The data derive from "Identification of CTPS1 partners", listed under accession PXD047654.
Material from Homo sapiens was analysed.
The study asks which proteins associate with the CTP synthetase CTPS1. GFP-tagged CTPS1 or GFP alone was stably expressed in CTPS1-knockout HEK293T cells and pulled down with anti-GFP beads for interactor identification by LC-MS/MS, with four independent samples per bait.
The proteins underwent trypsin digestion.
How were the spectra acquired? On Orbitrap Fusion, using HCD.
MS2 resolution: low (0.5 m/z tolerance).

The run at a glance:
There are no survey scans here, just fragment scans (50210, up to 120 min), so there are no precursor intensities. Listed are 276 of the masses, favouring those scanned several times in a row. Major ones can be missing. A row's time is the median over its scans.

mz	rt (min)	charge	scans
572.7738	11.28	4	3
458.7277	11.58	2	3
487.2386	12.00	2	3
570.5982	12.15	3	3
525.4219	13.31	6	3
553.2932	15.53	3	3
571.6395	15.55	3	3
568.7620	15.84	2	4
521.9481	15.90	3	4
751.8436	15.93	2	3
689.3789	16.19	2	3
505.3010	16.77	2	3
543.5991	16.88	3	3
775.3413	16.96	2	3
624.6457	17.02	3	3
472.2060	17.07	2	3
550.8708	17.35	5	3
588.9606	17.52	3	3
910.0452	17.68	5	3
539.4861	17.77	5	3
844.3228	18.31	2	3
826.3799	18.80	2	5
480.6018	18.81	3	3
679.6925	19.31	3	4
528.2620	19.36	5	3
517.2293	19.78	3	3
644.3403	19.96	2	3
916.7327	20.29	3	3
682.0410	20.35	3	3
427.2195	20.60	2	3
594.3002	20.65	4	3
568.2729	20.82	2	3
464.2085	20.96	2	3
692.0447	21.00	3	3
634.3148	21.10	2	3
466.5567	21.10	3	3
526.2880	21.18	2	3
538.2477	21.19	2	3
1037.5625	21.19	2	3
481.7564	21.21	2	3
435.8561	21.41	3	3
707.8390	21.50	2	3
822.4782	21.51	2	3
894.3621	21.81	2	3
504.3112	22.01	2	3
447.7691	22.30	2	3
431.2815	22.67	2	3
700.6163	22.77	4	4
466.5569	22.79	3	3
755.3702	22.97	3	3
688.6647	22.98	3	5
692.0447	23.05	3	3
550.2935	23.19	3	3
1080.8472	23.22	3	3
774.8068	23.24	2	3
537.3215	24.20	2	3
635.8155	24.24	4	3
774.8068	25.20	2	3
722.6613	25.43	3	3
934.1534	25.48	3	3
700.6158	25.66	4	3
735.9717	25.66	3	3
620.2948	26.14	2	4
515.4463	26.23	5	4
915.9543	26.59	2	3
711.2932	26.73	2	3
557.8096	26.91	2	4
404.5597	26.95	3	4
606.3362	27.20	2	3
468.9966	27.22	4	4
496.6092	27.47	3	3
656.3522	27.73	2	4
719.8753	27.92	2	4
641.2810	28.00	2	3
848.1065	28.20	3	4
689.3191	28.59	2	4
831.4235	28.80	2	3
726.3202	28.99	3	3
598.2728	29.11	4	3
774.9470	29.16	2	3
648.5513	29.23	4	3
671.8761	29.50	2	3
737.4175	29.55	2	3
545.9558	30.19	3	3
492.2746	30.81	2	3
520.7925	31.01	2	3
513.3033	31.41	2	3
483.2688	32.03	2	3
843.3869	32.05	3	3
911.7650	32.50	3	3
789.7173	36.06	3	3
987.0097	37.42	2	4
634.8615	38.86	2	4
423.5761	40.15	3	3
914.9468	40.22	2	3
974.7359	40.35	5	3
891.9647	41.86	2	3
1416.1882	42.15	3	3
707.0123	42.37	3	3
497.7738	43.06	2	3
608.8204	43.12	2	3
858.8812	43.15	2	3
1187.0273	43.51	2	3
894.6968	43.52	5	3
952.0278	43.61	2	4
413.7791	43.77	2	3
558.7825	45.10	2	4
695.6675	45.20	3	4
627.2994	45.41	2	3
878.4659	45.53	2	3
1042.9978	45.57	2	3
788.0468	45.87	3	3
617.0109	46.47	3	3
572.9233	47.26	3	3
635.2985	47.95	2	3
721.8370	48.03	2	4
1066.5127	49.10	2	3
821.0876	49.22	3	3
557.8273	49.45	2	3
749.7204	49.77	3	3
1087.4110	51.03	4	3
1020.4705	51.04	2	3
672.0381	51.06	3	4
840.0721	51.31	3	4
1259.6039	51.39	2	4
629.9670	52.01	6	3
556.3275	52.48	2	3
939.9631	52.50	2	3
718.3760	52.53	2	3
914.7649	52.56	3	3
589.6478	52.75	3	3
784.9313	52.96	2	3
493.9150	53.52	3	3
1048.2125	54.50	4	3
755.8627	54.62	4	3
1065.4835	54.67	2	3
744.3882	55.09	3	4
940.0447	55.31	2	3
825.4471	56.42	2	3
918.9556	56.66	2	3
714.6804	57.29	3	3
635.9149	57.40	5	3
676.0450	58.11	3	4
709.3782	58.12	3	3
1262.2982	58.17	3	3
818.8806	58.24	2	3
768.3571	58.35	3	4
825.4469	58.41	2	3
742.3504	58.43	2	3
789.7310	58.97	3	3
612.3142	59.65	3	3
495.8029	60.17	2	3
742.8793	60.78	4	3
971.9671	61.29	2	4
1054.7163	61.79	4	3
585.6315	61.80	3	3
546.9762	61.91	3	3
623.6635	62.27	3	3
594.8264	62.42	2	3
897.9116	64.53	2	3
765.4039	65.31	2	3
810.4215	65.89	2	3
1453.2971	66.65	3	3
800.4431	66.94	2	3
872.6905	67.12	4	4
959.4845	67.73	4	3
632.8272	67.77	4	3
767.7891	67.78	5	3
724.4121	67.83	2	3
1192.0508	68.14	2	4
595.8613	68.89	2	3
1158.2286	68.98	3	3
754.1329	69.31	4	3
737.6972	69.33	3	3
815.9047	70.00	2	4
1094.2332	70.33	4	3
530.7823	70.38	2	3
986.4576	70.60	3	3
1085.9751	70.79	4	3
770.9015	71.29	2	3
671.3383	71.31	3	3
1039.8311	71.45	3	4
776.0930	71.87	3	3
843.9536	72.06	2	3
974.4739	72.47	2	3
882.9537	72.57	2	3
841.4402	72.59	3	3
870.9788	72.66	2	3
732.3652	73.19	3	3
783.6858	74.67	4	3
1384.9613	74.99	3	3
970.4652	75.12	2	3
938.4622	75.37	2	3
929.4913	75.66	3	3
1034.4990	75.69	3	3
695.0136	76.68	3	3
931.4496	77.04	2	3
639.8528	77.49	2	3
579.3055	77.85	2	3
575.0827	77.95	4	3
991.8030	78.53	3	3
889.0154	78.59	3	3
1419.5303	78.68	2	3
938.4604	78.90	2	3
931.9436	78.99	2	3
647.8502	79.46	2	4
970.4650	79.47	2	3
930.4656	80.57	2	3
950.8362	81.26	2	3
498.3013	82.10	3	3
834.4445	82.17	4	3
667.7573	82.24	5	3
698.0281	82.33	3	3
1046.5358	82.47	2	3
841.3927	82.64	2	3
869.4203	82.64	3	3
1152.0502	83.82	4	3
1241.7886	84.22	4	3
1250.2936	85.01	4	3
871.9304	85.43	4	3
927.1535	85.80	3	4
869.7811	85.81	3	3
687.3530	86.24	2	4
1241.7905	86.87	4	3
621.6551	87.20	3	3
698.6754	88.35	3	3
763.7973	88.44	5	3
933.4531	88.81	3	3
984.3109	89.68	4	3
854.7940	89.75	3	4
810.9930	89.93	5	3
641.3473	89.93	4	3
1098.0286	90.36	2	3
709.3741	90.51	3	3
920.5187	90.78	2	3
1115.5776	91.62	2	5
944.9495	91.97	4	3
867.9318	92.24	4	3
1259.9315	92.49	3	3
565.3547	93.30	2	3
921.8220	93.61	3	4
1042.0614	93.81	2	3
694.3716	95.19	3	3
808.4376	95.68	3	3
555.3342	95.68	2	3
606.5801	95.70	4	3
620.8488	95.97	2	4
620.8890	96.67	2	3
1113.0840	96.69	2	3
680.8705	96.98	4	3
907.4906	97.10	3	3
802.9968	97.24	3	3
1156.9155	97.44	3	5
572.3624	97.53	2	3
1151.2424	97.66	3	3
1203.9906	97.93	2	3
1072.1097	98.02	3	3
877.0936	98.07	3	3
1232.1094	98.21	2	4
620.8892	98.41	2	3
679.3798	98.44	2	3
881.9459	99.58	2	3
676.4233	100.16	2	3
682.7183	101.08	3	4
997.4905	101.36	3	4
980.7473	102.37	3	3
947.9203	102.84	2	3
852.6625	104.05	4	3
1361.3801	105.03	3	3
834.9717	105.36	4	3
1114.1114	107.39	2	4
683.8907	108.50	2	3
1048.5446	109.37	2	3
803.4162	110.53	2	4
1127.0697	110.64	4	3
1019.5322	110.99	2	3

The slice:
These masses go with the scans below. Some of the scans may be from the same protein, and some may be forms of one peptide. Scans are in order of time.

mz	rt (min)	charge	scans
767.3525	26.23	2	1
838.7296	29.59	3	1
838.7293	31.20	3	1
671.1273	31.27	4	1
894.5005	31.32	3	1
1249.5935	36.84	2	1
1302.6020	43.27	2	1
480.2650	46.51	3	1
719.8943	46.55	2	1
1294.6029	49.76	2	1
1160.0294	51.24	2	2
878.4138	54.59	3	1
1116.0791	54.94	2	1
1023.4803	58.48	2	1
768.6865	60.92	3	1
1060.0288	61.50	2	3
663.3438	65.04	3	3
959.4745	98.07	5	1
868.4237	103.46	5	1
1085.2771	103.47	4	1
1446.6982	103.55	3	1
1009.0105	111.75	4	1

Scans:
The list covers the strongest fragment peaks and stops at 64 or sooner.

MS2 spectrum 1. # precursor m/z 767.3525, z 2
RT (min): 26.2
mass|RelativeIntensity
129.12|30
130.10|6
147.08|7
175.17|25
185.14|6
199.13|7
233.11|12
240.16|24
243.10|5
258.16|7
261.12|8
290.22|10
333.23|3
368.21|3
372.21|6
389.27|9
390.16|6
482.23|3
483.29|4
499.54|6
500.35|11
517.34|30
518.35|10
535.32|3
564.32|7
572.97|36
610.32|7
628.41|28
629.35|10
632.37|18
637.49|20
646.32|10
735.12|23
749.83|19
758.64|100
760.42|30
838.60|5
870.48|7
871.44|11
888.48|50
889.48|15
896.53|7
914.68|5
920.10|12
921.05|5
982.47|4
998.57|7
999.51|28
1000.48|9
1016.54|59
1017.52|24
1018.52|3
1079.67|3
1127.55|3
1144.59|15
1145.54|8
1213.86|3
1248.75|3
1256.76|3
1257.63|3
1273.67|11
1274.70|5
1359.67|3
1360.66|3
Assignments: 175.17 y_1 +R, 290.22 y_2 +D, 389.27 y_3 +V, 517.34 y_4 +Q, 632.37 y_5 +D, 760.42 y_6 +Q, 888.48 y_7 +Q, 1016.54 y_8 +Q, 1144.59 y_9 +K, 572.97 y_9++, 1273.67 y_10 +E, 637.49 y_10++, 261.12 b_2 +EM, 390.16 b_3 +E, 646.32 b_5 +KQ, 1017.52 b_8 +QQD, 1359.67 b_11 +QVD, 870.48 y_7-H2O, 871.44 y_7-NH3, 998.57 y_8-H2O, 1256.76 y_10-NH3, 243.10 b_2-H2O, 233.11 a_2, 500.35 y_4-NH3 or b_4-H2O, 628.41 b_5-H2O or y_10-H2O++, 999.51 b_8-H2O or y_8-NH3, 758.64 prec-H2O++, 889.48 y_7 iso1, 1018.52 b_8 iso1, 1274.70 y_10 iso1, 1360.66 b_11 iso1
Best candidate: EMEKQQQDQVDR (confidence 99%)
Protein: Non-POU domain-containing octamer-binding protein (NONO, Q15233)

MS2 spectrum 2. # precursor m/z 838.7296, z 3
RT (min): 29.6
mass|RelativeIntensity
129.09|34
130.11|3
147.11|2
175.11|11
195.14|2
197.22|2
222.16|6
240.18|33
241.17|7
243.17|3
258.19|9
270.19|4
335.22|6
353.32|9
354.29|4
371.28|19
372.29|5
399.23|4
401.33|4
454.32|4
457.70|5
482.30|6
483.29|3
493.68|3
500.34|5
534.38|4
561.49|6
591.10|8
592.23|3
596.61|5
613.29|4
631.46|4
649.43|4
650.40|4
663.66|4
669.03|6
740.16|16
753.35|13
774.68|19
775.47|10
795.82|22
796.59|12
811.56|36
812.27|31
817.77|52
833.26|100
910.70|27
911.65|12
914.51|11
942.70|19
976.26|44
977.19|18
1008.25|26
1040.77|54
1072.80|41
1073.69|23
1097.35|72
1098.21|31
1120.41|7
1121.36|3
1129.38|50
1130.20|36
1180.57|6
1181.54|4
Assignments: 175.11 y_1 +R, 649.43 y_5, 914.51 y_7 +HQ, 457.70 y_7++, 1180.57 y_9 +HE, 669.03 y_10++ +R, 740.16 y_12++ +AA, 942.70 y_15++ +EM(+15.99)E, 1008.25 y_16++ +M, 1072.80 y_17++ +E, 1129.38 y_18++ +L, 753.35 y_18+++, 258.19 b_2 +EK, 371.28 b_3 +L, 500.34 b_4 +E, 454.32 b_7++ +MEM(+15.99), 401.33 y_3-H2O, 240.18 b_2-H2O, 353.32 b_3-H2O, 482.30 b_4-H2O, 613.29 b_5-H2O, 372.29 b_3 iso1, 1181.54 y_9 iso1
Best candidate: EKLEMEM(+15.99)EAARHEHQVMLMR (confidence 98%)
Protein: Non-POU domain-containing octamer-binding protein (NONO, Q15233)

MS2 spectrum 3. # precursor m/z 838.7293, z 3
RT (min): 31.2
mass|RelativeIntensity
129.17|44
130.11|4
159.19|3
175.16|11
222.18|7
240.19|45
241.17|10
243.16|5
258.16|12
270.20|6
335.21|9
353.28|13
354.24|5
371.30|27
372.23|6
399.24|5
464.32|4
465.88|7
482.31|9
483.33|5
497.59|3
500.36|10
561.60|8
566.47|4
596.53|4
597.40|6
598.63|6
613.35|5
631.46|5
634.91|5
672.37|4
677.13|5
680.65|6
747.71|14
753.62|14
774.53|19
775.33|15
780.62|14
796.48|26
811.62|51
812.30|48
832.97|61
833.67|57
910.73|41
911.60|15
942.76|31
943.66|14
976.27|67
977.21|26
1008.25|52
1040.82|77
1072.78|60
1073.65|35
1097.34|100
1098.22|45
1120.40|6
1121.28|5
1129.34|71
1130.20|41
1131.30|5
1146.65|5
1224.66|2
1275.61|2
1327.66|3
The same precursor as scan 2, but 2 min later. A modification may sit on another residue here, which would move the fragments between the two sites. The peaks in common include that scan's b_2, b_3, b_4, y_1, y_15++, y_16++, y_17++ and y_18++.
Assignments: 175.16 y_1 +R, 566.47 y_4 +M(+15.99)LM, 465.88 y_7++ +HQV, 677.13 y_10++ +RHE, 812.30 y_13++ +EAA, 942.76 y_15++ +EM, 1008.25 y_16++ +M, 672.37 y_16+++, 1072.78 y_17++ +E, 1129.34 y_18++ +L, 258.16 b_2 +EK, 371.30 b_3 +L, 500.36 b_4 +E, 631.46 b_5 +M, 240.19 b_2-H2O, 353.28 b_3-H2O, 482.31 b_4-H2O, 613.35 b_5-H2O, 832.97 prec-H2O+++, 372.23 b_3 iso1
Best candidate: EKLEMEMEAARHEHQVM(+15.99)LMR (confidence 60%) or EKLEMEMEAARHEHQVMLM(+15.99)R (confidence 35%)
Protein: Non-POU domain-containing octamer-binding protein (NONO, Q15233)

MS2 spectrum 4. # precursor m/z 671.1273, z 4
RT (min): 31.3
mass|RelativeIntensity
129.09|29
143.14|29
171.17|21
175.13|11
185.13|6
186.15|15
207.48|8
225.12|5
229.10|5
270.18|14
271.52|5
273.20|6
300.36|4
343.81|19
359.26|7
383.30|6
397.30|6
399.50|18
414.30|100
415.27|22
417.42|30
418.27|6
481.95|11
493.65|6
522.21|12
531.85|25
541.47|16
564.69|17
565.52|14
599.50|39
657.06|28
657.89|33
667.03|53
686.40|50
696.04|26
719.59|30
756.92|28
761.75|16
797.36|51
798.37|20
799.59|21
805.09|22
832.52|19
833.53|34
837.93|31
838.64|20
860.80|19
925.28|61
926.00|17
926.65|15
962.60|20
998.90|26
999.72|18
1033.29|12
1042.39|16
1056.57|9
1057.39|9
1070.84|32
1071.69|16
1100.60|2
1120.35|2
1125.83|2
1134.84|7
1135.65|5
Assignments: 175.13 y_1 +R, 414.30 y_4 +PAA, 599.50 y_6 +GK, 686.40 y_7 +S, 343.81 y_7++, 833.53 y_8 +F, 417.42 y_8++, 962.60 y_9 +E, 481.95 y_9++, 696.04 y_20+++, 805.09 y_23+++ +IVD, 837.93 y_24+++ +V, 171.17 b_2 +AV, 270.18 b_3 +V, 383.30 b_4 +I, 541.47 b_10++, 860.80 b_17++, 925.28 b_18++ +E, 998.90 b_19++ +F, 1042.39 b_20++ +S, 1070.84 b_21++ +G, 1134.84 b_22++ +K, 756.92 b_22+++, 229.10 y_2-NH3, 397.30 y_4-NH3, 1033.29 b_20-H2O++, 143.14 a_2, 667.03 prec-H2O++++, 415.27 y_4 iso1
Best candidate: AVVIVDDRGRPSGKGIVEFSGKPAAR (confidence 99%)
Protein: Non-POU domain-containing octamer-binding protein (NONO, Q15233)

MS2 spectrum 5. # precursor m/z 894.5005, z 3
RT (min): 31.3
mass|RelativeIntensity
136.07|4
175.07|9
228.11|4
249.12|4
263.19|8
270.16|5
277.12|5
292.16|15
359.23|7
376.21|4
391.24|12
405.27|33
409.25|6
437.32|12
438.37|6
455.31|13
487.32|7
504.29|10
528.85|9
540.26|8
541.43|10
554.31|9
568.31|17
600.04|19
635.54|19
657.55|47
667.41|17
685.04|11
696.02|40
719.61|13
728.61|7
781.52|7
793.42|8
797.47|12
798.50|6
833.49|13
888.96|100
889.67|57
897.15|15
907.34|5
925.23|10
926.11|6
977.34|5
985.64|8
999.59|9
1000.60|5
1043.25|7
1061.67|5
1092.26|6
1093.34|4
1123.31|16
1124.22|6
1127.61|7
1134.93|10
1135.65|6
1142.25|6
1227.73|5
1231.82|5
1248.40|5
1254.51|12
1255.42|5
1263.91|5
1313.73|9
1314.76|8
The same neutral mass as scan 4, in a different charge state and at about the same time. Recurring here: scan 4's b_3, b_10++, b_18++, b_22++, y_1, y_8 and y_20+++.
Assignments: 175.07 y_1 +R, 833.49 y_8, 1231.82 y_12, 985.64 y_19++, 657.55 y_19+++, 1043.25 y_20++ +D, 696.02 y_20+++, 270.16 b_3 +AVV, 541.43 b_10++, 925.23 b_18++, 1134.93 b_22++, 1254.51 b_25++ +PAA, 228.11 y_2-H2O
Best candidate: AVVIVDDRGRPSGKGIVEFSGKPAAR (confidence 90%)
Protein: Non-POU domain-containing octamer-binding protein (NONO, Q15233)

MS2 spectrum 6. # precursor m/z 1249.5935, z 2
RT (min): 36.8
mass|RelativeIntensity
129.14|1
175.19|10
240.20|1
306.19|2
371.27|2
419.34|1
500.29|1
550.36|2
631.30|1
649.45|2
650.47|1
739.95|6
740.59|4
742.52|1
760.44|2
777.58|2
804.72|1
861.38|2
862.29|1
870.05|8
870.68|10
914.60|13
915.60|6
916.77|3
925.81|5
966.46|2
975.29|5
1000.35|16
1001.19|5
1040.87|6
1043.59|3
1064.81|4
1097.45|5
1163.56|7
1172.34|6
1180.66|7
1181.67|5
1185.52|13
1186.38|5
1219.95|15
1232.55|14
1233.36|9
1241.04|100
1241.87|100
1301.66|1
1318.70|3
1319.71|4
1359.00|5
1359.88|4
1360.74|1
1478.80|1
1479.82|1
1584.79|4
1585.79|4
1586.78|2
Compared with scan 2, this peptide measures about 15.99 Da lighter. The peaks in common include scan 2's y_1, y_5, y_7, y_9 and y_12++. Moved by the same mass, divided by the ion's charge: that scan's y_16++ to 1000.35, y_17++ to 1064.81.
Assignments: 175.19 y_1 +R, 306.19 y_2 +M, 419.34 y_3 +L, 550.36 y_4 +M, 649.45 y_5 +V, 914.60 y_7 +HQ, 1043.59 y_8 +E, 1180.66 y_9 +H, 739.95 y_12++ +AAR, 870.05 y_14++ +ME, 1000.35 y_16++ +ME, 1064.81 y_17++ +E, 1185.52 y_19++ +KL, 1584.79 b_13, 1163.56 y_9-NH3, 1319.71 y_10-NH3, 1241.04 prec-H2O++, 915.60 y_7 iso1, 1181.67 y_9 iso1, 1585.79 b_13 iso1
Best candidate: EKLEMEMEAARHEHQVMLMR (confidence 99%)
Protein: Non-POU domain-containing octamer-binding protein (NONO, Q15233)

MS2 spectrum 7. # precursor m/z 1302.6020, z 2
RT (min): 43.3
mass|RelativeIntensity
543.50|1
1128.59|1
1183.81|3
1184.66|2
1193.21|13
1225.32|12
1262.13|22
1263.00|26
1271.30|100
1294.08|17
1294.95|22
Assignments: -
Best candidate: EREQPPRFAQPGSFEYEYAM(+15.99)R (confidence 60%) or anything else (confidence 40%)
Protein: Non-POU domain-containing octamer-binding protein (NONO, Q15233), if the peptide is right

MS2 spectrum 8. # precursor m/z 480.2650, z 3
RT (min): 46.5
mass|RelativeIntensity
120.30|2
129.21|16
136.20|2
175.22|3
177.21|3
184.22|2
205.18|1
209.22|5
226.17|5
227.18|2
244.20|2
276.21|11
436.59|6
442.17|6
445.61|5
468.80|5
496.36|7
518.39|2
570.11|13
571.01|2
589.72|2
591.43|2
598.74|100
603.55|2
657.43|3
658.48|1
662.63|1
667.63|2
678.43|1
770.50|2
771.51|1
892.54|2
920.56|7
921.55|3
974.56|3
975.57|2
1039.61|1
Assignments: 175.22 y_1 +R, 276.21 y_2 +T, 518.39 y_4 +LE, 496.36 y_8++, 570.11 y_9++ +F, 598.74 y_10++ +G, 442.17 y_11+++ +K, 244.20 b_2 +DK, 657.43 y_5-NH3, 770.50 y_6-NH3, 974.56 y_8-NH3, 226.17 b_2-H2O, 120.30 imm. F, 658.48 y_5-NH3 iso1, 771.51 y_6-NH3 iso1, 975.57 y_8-NH3 iso1
Best candidate: DKGFGFIRLETR (confidence 99%)
Protein: Non-POU domain-containing octamer-binding protein (NONO, Q15233)

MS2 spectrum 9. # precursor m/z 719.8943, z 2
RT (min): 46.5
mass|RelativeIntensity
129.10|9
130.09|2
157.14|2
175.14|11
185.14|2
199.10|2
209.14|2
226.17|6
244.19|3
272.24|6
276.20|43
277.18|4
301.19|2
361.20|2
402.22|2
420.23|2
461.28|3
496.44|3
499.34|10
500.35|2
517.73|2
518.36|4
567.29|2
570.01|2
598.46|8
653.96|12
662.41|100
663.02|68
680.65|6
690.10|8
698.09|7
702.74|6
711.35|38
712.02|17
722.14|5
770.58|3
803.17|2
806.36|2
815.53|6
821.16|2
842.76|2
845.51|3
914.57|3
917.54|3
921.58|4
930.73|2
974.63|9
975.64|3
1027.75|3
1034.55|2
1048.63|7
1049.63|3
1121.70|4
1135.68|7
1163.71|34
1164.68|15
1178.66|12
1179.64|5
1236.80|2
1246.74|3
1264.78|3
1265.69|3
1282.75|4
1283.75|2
Same neutral mass as scan 8, in a different charge state and at about the same time. Recurring here: that scan's b_2, y_1, y_2, y_4, y_8++, y_9++ and y_10++.
Assignments: 175.14 y_1 +R, 276.20 y_2 +T, 518.36 y_4 +LE, 496.44 y_8++, 570.01 y_9++ +F, 598.46 y_10++ +G, 662.41 y_11++ +K, 244.19 b_2 +DK, 301.19 b_3 +G, 921.58 b_8, 1034.55 b_9 +L, 1163.71 b_10 +E, 1264.78 b_11 +T, 157.14 y_1-H2O, 770.58 y_6-NH3, 917.54 y_7-NH3, 974.63 y_8-NH3, 1121.70 y_9-NH3, 1178.66 y_10-NH3, 226.17 b_2-H2O, 1246.74 b_11-H2O, 1135.68 a_10, 711.35 prec-H2O++, 975.64 y_8-NH3 iso1, 1164.68 b_10 iso1, 1179.64 y_10-NH3 iso1, 1265.69 b_11 iso1
Best candidate: DKGFGFIRLETR (confidence 99%)
Protein: Non-POU domain-containing octamer-binding protein (NONO, Q15233)

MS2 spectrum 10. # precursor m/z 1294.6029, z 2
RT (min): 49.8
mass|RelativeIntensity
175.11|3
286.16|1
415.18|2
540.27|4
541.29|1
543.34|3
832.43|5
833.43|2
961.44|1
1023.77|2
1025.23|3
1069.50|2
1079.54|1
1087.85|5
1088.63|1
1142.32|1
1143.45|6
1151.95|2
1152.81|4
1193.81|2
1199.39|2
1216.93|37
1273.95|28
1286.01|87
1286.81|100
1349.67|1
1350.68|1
Assignments: 175.11 y_1 +R, 540.27 y_4 +YAM, 832.43 y_6 +YE, 961.44 y_7 +E, 1087.85 y_18++, 1151.95 y_19++ +E, 286.16 b_2 +ER, 415.18 b_3 +E, 543.34 b_4 +Q, 1025.23 b_17++, 1286.01 prec-H2O++, 541.29 y_4 iso1, 833.43 y_6 iso1
Best candidate: EREQPPRFAQPGSFEYEYAMR (confidence 90%)
Protein: Non-POU domain-containing octamer-binding protein (NONO, Q15233)

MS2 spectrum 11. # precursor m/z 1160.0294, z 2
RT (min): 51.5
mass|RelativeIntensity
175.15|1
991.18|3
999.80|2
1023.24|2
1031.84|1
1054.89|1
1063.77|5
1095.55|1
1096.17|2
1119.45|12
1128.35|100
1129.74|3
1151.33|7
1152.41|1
Assignments: 175.15 y_1 +R, 999.80 b_17++
Best candidate: EQPPRFAQPGSFEYEYAM(+15.99)R (confidence 60%) or anything else (confidence 40%)
Protein: Non-POU domain-containing octamer-binding protein (NONO, Q15233), if the peptide is right

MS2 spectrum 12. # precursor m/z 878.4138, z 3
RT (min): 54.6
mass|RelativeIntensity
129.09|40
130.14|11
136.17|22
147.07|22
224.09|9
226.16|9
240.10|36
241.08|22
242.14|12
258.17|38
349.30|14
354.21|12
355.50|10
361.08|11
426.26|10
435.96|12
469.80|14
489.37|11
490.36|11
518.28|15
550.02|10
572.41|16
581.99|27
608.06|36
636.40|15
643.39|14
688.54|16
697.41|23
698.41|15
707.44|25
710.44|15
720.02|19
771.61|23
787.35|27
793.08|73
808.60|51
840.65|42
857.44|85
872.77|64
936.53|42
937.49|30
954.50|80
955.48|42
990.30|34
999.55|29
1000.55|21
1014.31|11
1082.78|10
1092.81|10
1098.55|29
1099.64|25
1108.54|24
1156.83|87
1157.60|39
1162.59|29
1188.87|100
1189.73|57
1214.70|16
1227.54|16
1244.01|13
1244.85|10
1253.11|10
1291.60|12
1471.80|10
Assignments: 147.07 y_1 +K, 489.37 y_3 +RW, 636.40 y_4 +M(+15.99), 707.44 y_5 +A, 354.21 y_5++, 435.96 y_6++ +Y, 999.55 y_7 +E, 1162.59 y_8 +Y, 581.99 y_8++, 1291.60 y_9 +E, 720.02 y_10++ +F, 840.65 y_13++ +PGS, 1188.87 y_19++, 793.08 y_19+++, 258.17 b_2 +EQ, 954.50 b_8, 1108.54 b_10 +PG, 1471.80 b_13 +SFE, 129.09 y_1-H2O, 1082.78 y_17-H2O++, 240.10 b_2-H2O, 936.53 b_8-H2O, 872.77 prec-H2O+++, 136.17 imm. Y, 937.49 b_8-H2O iso1, 955.48 b_8 iso1, 1000.55 y_7 iso1
Best candidate: EQPPRFAQPGSFEYEYAM(+15.99)RWK (confidence 98%)
Protein: Non-POU domain-containing octamer-binding protein (NONO, Q15233)

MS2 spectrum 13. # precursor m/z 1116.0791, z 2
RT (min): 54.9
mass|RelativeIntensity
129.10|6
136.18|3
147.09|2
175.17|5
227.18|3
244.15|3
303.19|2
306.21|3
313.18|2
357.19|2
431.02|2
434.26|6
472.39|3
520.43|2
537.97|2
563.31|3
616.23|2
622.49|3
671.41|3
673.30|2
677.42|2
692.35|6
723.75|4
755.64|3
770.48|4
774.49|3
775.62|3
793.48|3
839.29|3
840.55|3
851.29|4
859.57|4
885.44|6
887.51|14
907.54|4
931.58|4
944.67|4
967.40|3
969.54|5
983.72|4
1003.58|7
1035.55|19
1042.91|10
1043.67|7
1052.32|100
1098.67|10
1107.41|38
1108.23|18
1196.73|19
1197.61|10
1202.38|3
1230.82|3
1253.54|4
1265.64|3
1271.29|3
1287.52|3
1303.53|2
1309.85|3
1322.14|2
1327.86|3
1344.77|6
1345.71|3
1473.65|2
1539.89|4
Assignments: 147.09 y_1 +K, 303.19 y_2 +R, 434.26 y_3 +M, 563.31 y_4 +E, 692.35 y_5 +E, 1035.55 y_8 +ITE, 1344.77 y_11 +PPD, 244.15 b_2 +SR, 357.19 b_3 +L, 774.49 b_7, 887.51 b_8 +L, 1196.73 b_11 +PPD, 1309.85 b_12 +I, 1539.89 b_14 +TE, 1042.91 b_18++, 129.10 y_1-H2O, 227.18 b_2-NH3, 859.57 a_8, 1107.41 prec-H2O++, 1197.61 b_11 iso1, 1345.71 y_11 iso1
Best candidate: SRLFVGNLPPDITEEEMRK (confidence 99%)
Protein: Non-POU domain-containing octamer-binding protein (NONO, Q15233)

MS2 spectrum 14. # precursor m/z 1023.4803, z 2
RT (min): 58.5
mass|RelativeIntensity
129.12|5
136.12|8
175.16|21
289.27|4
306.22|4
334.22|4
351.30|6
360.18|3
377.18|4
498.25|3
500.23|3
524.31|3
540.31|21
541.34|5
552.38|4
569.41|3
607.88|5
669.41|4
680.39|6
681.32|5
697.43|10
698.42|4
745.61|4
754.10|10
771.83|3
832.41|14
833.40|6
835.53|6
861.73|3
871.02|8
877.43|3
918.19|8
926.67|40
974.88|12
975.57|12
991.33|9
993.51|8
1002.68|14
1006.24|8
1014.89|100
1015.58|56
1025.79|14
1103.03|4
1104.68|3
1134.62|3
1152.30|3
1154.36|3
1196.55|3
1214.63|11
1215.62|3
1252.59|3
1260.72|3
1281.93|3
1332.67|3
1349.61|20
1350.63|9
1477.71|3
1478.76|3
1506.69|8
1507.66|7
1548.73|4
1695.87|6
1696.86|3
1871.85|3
Against scan 10, this peptide measures about 542.25 Da lighter. Shared peaks include that scan's y_1, y_4 and y_6. Shifted by that mass, divided by the ion's charge: scan 10's b_17++ to 754.10 (b_13++ here).
Assignments: 175.16 y_1 +R, 306.22 y_2 +M, 377.18 y_3 +A, 540.31 y_4 +Y, 832.41 y_6 +YE, 1252.59 y_10, 1349.61 y_11 +P, 1477.71 y_12 +Q, 1548.73 y_13 +A, 1695.87 y_14 +F, 926.67 y_15++ +R, 974.88 y_16++ +P, 351.30 b_3 +PPR, 498.25 b_4 +F, 569.41 b_5 +A, 697.43 b_6 +Q, 1214.63 b_11, 607.88 b_11++, 1506.69 b_13 +YE, 754.10 b_13++, 835.53 b_14++ +Y, 871.02 b_15++ +A, 1871.85 b_16 +M, 289.27 y_2-NH3, 360.18 y_3-NH3, 1332.67 y_11-NH3, 334.22 b_3-NH3, 552.38 b_5-NH3, 680.39 b_6-NH3, 1196.55 b_11-H2O, 1014.89 prec-H2O++, 136.12 imm. Y, 698.42 b_6 iso1, 1215.62 b_11 iso1, 1350.63 y_11 iso1, 1507.66 b_13 iso1, 1696.86 y_14 iso1
Best candidate: PPRFAQPGSFEYEYAMR (confidence 99%)
Protein: Non-POU domain-containing octamer-binding protein (NONO, Q15233)

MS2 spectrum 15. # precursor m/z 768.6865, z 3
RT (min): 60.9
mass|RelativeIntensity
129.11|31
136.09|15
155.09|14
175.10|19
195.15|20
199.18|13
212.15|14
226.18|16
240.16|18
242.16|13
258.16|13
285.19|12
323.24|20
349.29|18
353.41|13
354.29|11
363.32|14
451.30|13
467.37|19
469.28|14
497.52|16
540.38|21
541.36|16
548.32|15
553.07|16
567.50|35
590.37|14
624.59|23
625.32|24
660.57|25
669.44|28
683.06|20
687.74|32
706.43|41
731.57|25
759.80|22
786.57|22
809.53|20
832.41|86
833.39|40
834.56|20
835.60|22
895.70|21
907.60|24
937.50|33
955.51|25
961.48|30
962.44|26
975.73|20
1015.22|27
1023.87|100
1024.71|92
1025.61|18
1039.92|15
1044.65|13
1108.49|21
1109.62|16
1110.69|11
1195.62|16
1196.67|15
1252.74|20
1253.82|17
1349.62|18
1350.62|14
Relative to scan 14, the neutral mass is about 258.09 Da heavier. Shared peaks include scan 14's y_1, y_4, y_6 and y_11. Moved by the same mass: that scan's b_6 to 955.51 (b_8 here).
Assignments: 175.10 y_1 +R, 540.38 y_4 +YAM, 669.44 y_5 +E, 832.41 y_6 +Y, 961.48 y_7 +E, 1108.49 y_8 +F, 1195.62 y_9 +S, 1349.62 y_11 +PG, 975.73 y_16++, 1023.87 y_17++ +P, 683.06 y_17+++, 258.16 b_2 +EQ, 955.51 b_8, 1015.22 y_17-H2O++, 240.16 b_2-H2O, 937.50 b_8-H2O, 809.53 b_14-H2O++ or b_7-NH3, 136.09 imm. Y, 833.39 y_6 iso1, 1350.62 y_11 iso1
Best candidate: EQPPRFAQ(+0.98)PGSFEYEYAMR (confidence 80%) or anything else (confidence 20%)
Protein: Non-POU domain-containing octamer-binding protein (NONO, Q15233), if the peptide is right

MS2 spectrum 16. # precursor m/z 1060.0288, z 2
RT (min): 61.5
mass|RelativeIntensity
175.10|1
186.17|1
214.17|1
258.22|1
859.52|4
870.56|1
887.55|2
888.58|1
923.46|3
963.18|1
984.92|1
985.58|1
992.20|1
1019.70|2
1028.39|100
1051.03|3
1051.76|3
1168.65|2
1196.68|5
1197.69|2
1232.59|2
Compared with scan 13, the neutral mass is about 112.10 Da lighter. Shared peaks include that scan's b_8 and b_11. Shifted by that mass: that scan's y_8 to 923.46 (y_7 here).
Assignments: 175.10 y_1 +R, 923.46 y_7, 887.55 b_8, 1196.68 b_11 +PPD, 870.56 b_8-NH3, 859.52 a_8, 1051.03 prec-H2O++, 1051.76 prec-NH3++, 888.58 b_8 iso1, 1197.69 b_11 iso1
Best candidate: SRLFVGNLPPDITEEEM(+15.99)R (confidence 60%) or anything else (confidence 40%)
Protein: Non-POU domain-containing octamer-binding protein (NONO, Q15233), if the peptide is right

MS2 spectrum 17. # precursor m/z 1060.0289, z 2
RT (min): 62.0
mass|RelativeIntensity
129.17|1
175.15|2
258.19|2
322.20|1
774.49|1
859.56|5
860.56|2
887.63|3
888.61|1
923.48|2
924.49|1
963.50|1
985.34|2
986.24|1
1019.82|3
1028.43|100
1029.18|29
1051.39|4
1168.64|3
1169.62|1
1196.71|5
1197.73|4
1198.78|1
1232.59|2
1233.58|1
Against scan 13, this peptide measures about 112.10 Da lighter. The peaks in common include scan 13's b_7, b_8 and b_11. Shifted by that mass: scan 13's y_3 to 322.20 (y_2 here), y_8 to 923.48 (y_7 here).
Assignments: 175.15 y_1 +R, 322.20 y_2 +M(+15.99), 923.48 y_7, 774.49 b_7, 887.63 b_8 +L, 1196.71 b_11 +PPD, 859.56 a_8, 1168.64 a_11, 888.61 b_8 iso1, 924.49 y_7 iso1, 1197.73 b_11 iso1
Best candidate: SRLFVGNLPPDITEEEM(+15.99)R (confidence 90%)
Protein: Non-POU domain-containing octamer-binding protein (NONO, Q15233)

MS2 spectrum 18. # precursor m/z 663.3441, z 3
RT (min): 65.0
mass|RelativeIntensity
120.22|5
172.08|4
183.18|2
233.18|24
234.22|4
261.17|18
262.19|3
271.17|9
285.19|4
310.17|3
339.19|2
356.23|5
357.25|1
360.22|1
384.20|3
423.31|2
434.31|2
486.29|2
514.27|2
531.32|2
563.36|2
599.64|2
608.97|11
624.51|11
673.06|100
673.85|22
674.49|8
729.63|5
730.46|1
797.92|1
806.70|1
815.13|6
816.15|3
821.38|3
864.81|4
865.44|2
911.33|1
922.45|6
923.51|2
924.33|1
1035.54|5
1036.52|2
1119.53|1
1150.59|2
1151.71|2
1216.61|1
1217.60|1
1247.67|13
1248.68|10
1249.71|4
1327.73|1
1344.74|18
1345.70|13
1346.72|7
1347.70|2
Compared with scan 13, this peptide measures about 243.13 Da lighter. Shared peaks include scan 13's y_3, y_4, y_8 and y_11. Moved by the same mass: that scan's b_7 to 531.32 (b_5 here).
Assignments: 434.31 y_3 +MRK, 563.36 y_4 +E, 821.38 y_6 +EE, 922.45 y_7 +T, 1035.54 y_8 +I, 1150.59 y_9 +D, 1247.67 y_10 +P, 624.51 y_10++, 1344.74 y_11 +P, 673.06 y_11++, 729.63 y_12++ +L, 815.13 y_14++ +GN, 261.17 b_2 +LF, 360.22 b_3 +V, 531.32 b_5 +GN, 285.19 y_2-H2O, 674.49 y_5-H2O, 233.18 a_2, 120.22 imm. F, 923.51 y_7 iso1, 1036.52 y_8 iso1, 1151.71 y_9 iso1, 1248.68 y_10 iso1, 1345.70 y_11 iso1
Best candidate: LFVGNLPPDITEEEMRK (confidence 99%)
Protein: Non-POU domain-containing octamer-binding protein (NONO, Q15233)

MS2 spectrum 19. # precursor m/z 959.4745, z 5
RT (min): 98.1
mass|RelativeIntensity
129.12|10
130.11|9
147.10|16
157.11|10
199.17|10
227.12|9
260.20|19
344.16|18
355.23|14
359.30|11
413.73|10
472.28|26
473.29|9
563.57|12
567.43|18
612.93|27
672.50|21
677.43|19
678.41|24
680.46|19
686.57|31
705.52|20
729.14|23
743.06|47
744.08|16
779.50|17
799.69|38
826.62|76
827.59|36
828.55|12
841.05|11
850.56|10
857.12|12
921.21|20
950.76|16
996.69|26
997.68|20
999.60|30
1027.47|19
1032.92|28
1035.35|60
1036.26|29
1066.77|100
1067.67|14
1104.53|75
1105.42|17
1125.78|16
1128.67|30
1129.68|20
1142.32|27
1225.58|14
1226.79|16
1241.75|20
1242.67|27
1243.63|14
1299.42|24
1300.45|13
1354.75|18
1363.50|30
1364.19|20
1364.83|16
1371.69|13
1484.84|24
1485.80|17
Assignments: 147.10 y_1 +K, 260.20 y_2 +I, 359.30 y_3 +V, 472.28 y_4 +L, 826.62 y_7 +PEK, 996.69 y_9 +GL, 1125.78 y_10 +E, 563.57 y_10++, 1484.84 y_13 +DDE, 921.21 y_16++ +DQL, 1035.35 y_18++ +PM, 1032.92 y_27+++, 612.93 b_9++, 1371.69 b_10 +F, 686.57 b_10++, 1363.50 b_22++, 129.12 y_1-H2O, 157.11 a_2, 743.06 b_11++ or y_13++, 799.69 b_12++ or y_14++, 473.29 y_4 iso1, 827.59 y_7 iso1, 997.68 y_9 iso1, 1485.80 y_13 iso1
Best candidate: ALDRC(+305.07)SEGSFLLTTFPRPVTVEPMDQLDDEEGLPEKLVIK (confidence 30%) or anything else (confidence 70%)
Protein: Non-POU domain-containing octamer-binding protein (NONO, Q15233), if the peptide is right

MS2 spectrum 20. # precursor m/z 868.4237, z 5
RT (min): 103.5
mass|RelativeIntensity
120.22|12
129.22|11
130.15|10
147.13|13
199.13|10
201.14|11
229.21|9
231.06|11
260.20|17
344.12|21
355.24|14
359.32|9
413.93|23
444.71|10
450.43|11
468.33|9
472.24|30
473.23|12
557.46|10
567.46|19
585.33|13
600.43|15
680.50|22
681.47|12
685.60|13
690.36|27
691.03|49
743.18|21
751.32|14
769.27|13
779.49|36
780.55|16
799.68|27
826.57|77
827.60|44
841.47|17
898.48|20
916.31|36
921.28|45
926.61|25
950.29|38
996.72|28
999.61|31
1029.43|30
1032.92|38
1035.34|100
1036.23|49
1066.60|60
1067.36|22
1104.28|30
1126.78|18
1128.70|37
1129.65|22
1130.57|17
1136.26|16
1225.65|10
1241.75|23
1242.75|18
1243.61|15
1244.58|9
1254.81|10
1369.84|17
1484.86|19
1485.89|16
Assignments: 147.13 y_1 +K, 260.20 y_2 +I, 359.32 y_3 +V, 472.24 y_4 +L, 600.43 y_5 +K, 826.57 y_7 +PE, 413.93 y_7++, 996.72 y_9 +GL, 1254.81 y_11 +EE, 1369.84 y_12 +D, 685.60 y_12++, 1484.86 y_13 +D, 743.18 y_13++, 799.68 y_14++ +L, 1035.34 y_18++, 950.29 y_25+++, 1032.92 y_27+++ +TF, 1066.60 y_28+++ +T, 1104.28 y_29+++ +L, 769.27 b_5, 916.31 b_6 +F, 1029.43 b_7 +L, 129.22 y_1-H2O, 751.32 b_5-H2O, 1126.78 b_18-H2O++, 921.28 y_16++ or b_14++, 120.22 imm. F, 473.23 y_4 iso1, 827.60 y_7 iso1, 1485.89 y_13 iso1
Best candidate: C(+305.07)SEGSFLLTTFPRPVTVEPMDQLDDEEGLPEKLVIK (confidence 85%) or anything else (confidence 15%)
Protein: Non-POU domain-containing octamer-binding protein (NONO, Q15233)

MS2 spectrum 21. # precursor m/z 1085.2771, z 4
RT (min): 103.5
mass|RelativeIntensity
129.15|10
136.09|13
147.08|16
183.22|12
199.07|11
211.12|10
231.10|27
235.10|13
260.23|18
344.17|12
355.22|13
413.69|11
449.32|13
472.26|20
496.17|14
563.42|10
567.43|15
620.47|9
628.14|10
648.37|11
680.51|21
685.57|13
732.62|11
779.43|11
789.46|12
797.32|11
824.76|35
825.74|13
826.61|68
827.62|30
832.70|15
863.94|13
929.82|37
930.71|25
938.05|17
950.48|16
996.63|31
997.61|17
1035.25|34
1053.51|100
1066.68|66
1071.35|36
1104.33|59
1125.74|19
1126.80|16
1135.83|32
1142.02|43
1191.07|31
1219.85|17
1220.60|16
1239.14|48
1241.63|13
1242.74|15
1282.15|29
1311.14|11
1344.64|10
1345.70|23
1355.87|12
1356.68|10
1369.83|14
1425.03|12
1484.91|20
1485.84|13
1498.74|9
Same neutral mass as scan 20, at another charge and at about the same time. The peaks in common include scan 20's y_7, y_9, y_12, y_12++, y_13, y_18++, y_28+++ and y_29+++.
Assignments: 147.08 y_1 +K, 260.23 y_2 +I, 472.26 y_4 +LV, 826.61 y_7 +PEK, 996.63 y_9 +GL, 1125.74 y_10 +E, 563.42 y_10++, 628.14 y_11++ +E, 1369.83 y_12 +D, 685.57 y_12++, 1484.91 y_13 +D, 1035.25 y_18++, 1066.68 y_28+++, 1104.33 y_29+++ +L, 1142.02 y_30+++ +L, 1219.85 y_32+++ +SF, 1239.14 y_33+++ +G, 496.17 b_2 +C(+305.07)S, 1344.64 b_10, 1071.35 b_17++, 1135.83 b_18++ +E, 129.15 y_1-H2O, 827.62 y_7 iso1, 997.61 y_9 iso1, 1126.80 y_10 iso1, 1485.84 y_13 iso1
Best candidate: C(+305.07)SEGSFLLTTFPRPVTVEPMDQLDDEEGLPEKLVIK (confidence 85%) or anything else (confidence 15%)
Protein: Non-POU domain-containing octamer-binding protein (NONO, Q15233)

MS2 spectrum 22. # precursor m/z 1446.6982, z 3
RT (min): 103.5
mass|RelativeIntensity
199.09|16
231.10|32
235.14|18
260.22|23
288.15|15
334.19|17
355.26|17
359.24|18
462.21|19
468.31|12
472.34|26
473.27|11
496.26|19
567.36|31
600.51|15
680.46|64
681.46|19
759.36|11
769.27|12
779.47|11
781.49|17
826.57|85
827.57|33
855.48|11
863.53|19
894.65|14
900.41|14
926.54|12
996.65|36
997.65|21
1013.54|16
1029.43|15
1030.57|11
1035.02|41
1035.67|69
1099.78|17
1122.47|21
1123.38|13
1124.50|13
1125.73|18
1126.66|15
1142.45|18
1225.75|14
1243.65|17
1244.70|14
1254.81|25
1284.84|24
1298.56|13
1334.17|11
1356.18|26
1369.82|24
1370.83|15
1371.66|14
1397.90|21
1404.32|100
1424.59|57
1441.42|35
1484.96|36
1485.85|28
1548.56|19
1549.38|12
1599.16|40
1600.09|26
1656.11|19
Same neutral mass as scan 21, at another charge and at about the same time. The peaks in common include that scan's y_2, y_4, y_7, y_9, y_10, y_12, y_13 and y_18++.
Assignments: 260.22 y_2 +IK, 359.24 y_3 +V, 472.34 y_4 +L, 600.51 y_5 +K, 826.57 y_7 +PE, 996.65 y_9 +GL, 1125.73 y_10 +E, 1254.81 y_11 +E, 1369.82 y_12 +D, 1484.96 y_13 +D, 863.53 y_15++ +QL, 1035.02 y_18++ +PMD, 1099.78 y_19++ +E, 1424.59 y_25++, 1548.56 y_27++ +TF, 1599.16 y_28++ +T, 496.26 b_2 +C(+305.07)S, 769.27 b_5 +EGS, 1029.43 b_7 +FL, 1142.45 b_8 +L, 1243.65 b_9 +T, 1124.50 b_8-H2O, 473.27 y_4 iso1, 827.57 y_7 iso1, 997.65 y_9 iso1, 1030.57 b_7 iso1, 1126.66 y_10 iso1, 1244.70 b_9 iso1, 1370.83 y_12 iso1, 1485.85 y_13 iso1
Best candidate: C(+305.07)SEGSFLLTTFPRPVTVEPMDQLDDEEGLPEKLVIK (confidence 85%) or anything else (confidence 15%)
Protein: Non-POU domain-containing octamer-binding protein (NONO, Q15233)

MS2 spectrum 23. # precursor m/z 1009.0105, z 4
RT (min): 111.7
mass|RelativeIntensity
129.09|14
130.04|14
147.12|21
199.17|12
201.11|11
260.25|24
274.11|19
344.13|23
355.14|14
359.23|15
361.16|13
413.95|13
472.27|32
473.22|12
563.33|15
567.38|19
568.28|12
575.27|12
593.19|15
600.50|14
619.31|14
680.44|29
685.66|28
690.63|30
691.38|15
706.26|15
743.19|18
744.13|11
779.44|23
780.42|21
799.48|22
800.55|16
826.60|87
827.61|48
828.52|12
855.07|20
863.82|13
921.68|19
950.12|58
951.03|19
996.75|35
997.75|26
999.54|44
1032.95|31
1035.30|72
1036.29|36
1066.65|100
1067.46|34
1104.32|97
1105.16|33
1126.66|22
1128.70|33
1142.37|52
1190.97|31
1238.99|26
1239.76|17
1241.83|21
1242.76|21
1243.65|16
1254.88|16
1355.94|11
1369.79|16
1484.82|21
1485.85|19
Against scan 22, this peptide measures about 305.06 Da lighter. Recurring here: scan 22's y_5, y_7, y_9, y_11, y_12, y_13, y_15++ and y_18++.
Assignments: 147.12 y_1 +K, 260.25 y_2 +I, 359.23 y_3 +V, 472.27 y_4 +L, 600.50 y_5 +K, 826.60 y_7 +PE, 413.95 y_7++, 996.75 y_9 +GL, 563.33 y_10++ +E, 1254.88 y_11 +E, 1369.79 y_12 +D, 685.66 y_12++, 1484.82 y_13 +D, 743.19 y_13++, 799.48 y_14++ +L, 863.82 y_15++ +Q, 1035.30 y_18++ +PMD, 690.63 y_18+++, 950.12 y_25+++, 1032.95 y_27+++ +TF, 1066.65 y_28+++ +T, 1104.32 y_29+++ +L, 1190.97 y_31+++ +FL, 1238.99 y_33+++ +GS, 129.09 y_1-H2O, 593.19 b_6-H2O, 706.26 b_7-H2O, 473.22 y_4 iso1, 827.61 y_7 iso1, 997.75 y_9 iso1, 1485.85 y_13 iso1
Best candidate: CSEGSFLLTTFPRPVTVEPMDQLDDEEGLPEKLVIK (confidence 99%)
Protein: Non-POU domain-containing octamer-binding protein (NONO, Q15233)

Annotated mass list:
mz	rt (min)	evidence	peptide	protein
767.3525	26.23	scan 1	EMEKQQQDQVDR	NONO
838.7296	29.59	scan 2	EKLEMEM(+15.99)EAARHEHQVMLMR	NONO
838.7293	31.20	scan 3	EKLEMEMEAARHEHQVM(+15.99)LMR (site uncertain)	NONO
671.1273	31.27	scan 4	AVVIVDDRGRPSGKGIVEFSGKPAAR	NONO
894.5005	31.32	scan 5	AVVIVDDRGRPSGKGIVEFSGKPAAR	NONO
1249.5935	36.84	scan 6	EKLEMEMEAARHEHQVMLMR	NONO
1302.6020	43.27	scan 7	EREQPPRFAQPGSFEYEYAM(+15.99)R (uncertain)	NONO, if the peptide is right
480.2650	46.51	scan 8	DKGFGFIRLETR	NONO
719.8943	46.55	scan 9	DKGFGFIRLETR	NONO
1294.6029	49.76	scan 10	EREQPPRFAQPGSFEYEYAMR	NONO
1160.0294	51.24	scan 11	EQPPRFAQPGSFEYEYAM(+15.99)R (uncertain)	NONO, if the peptide is right
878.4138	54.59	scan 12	EQPPRFAQPGSFEYEYAM(+15.99)RWK	NONO
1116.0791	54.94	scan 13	SRLFVGNLPPDITEEEMRK	NONO
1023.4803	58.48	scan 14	PPRFAQPGSFEYEYAMR	NONO
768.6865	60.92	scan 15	EQPPRFAQ(+0.98)PGSFEYEYAMR (uncertain)	NONO, if the peptide is right
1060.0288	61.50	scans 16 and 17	SRLFVGNLPPDITEEEM(+15.99)R	NONO
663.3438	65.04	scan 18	LFVGNLPPDITEEEMRK	NONO
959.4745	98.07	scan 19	ALDRC(+305.07)SEGSFLLTTFPRPVTVEPMDQLDDEEGLPEKLVIK (only a guess)	NONO, if the peptide is right
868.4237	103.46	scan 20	C(+305.07)SEGSFLLTTFPRPVTVEPMDQLDDEEGLPEKLVIK	NONO
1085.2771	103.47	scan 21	C(+305.07)SEGSFLLTTFPRPVTVEPMDQLDDEEGLPEKLVIK	NONO
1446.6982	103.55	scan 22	C(+305.07)SEGSFLLTTFPRPVTVEPMDQLDDEEGLPEKLVIK	NONO
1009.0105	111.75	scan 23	CSEGSFLLTTFPRPVTVEPMDQLDDEEGLPEKLVIK	NONO

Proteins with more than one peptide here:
- Scans 1, 2, 3, 4, 5, 6, 8, 9, 10, 12, 13, 14, 17, 18, 20, 21, 22 and 23: 11 peptides of Non-POU domain-containing octamer-binding protein (NONO, Q15233). These scans cover residues 74-92, 108-119, 177-202, 208-243, 250-272, 276-287 and 294-313 of its 471 residues. Scans 7, 11, 15, 16 and 19 may belong here too.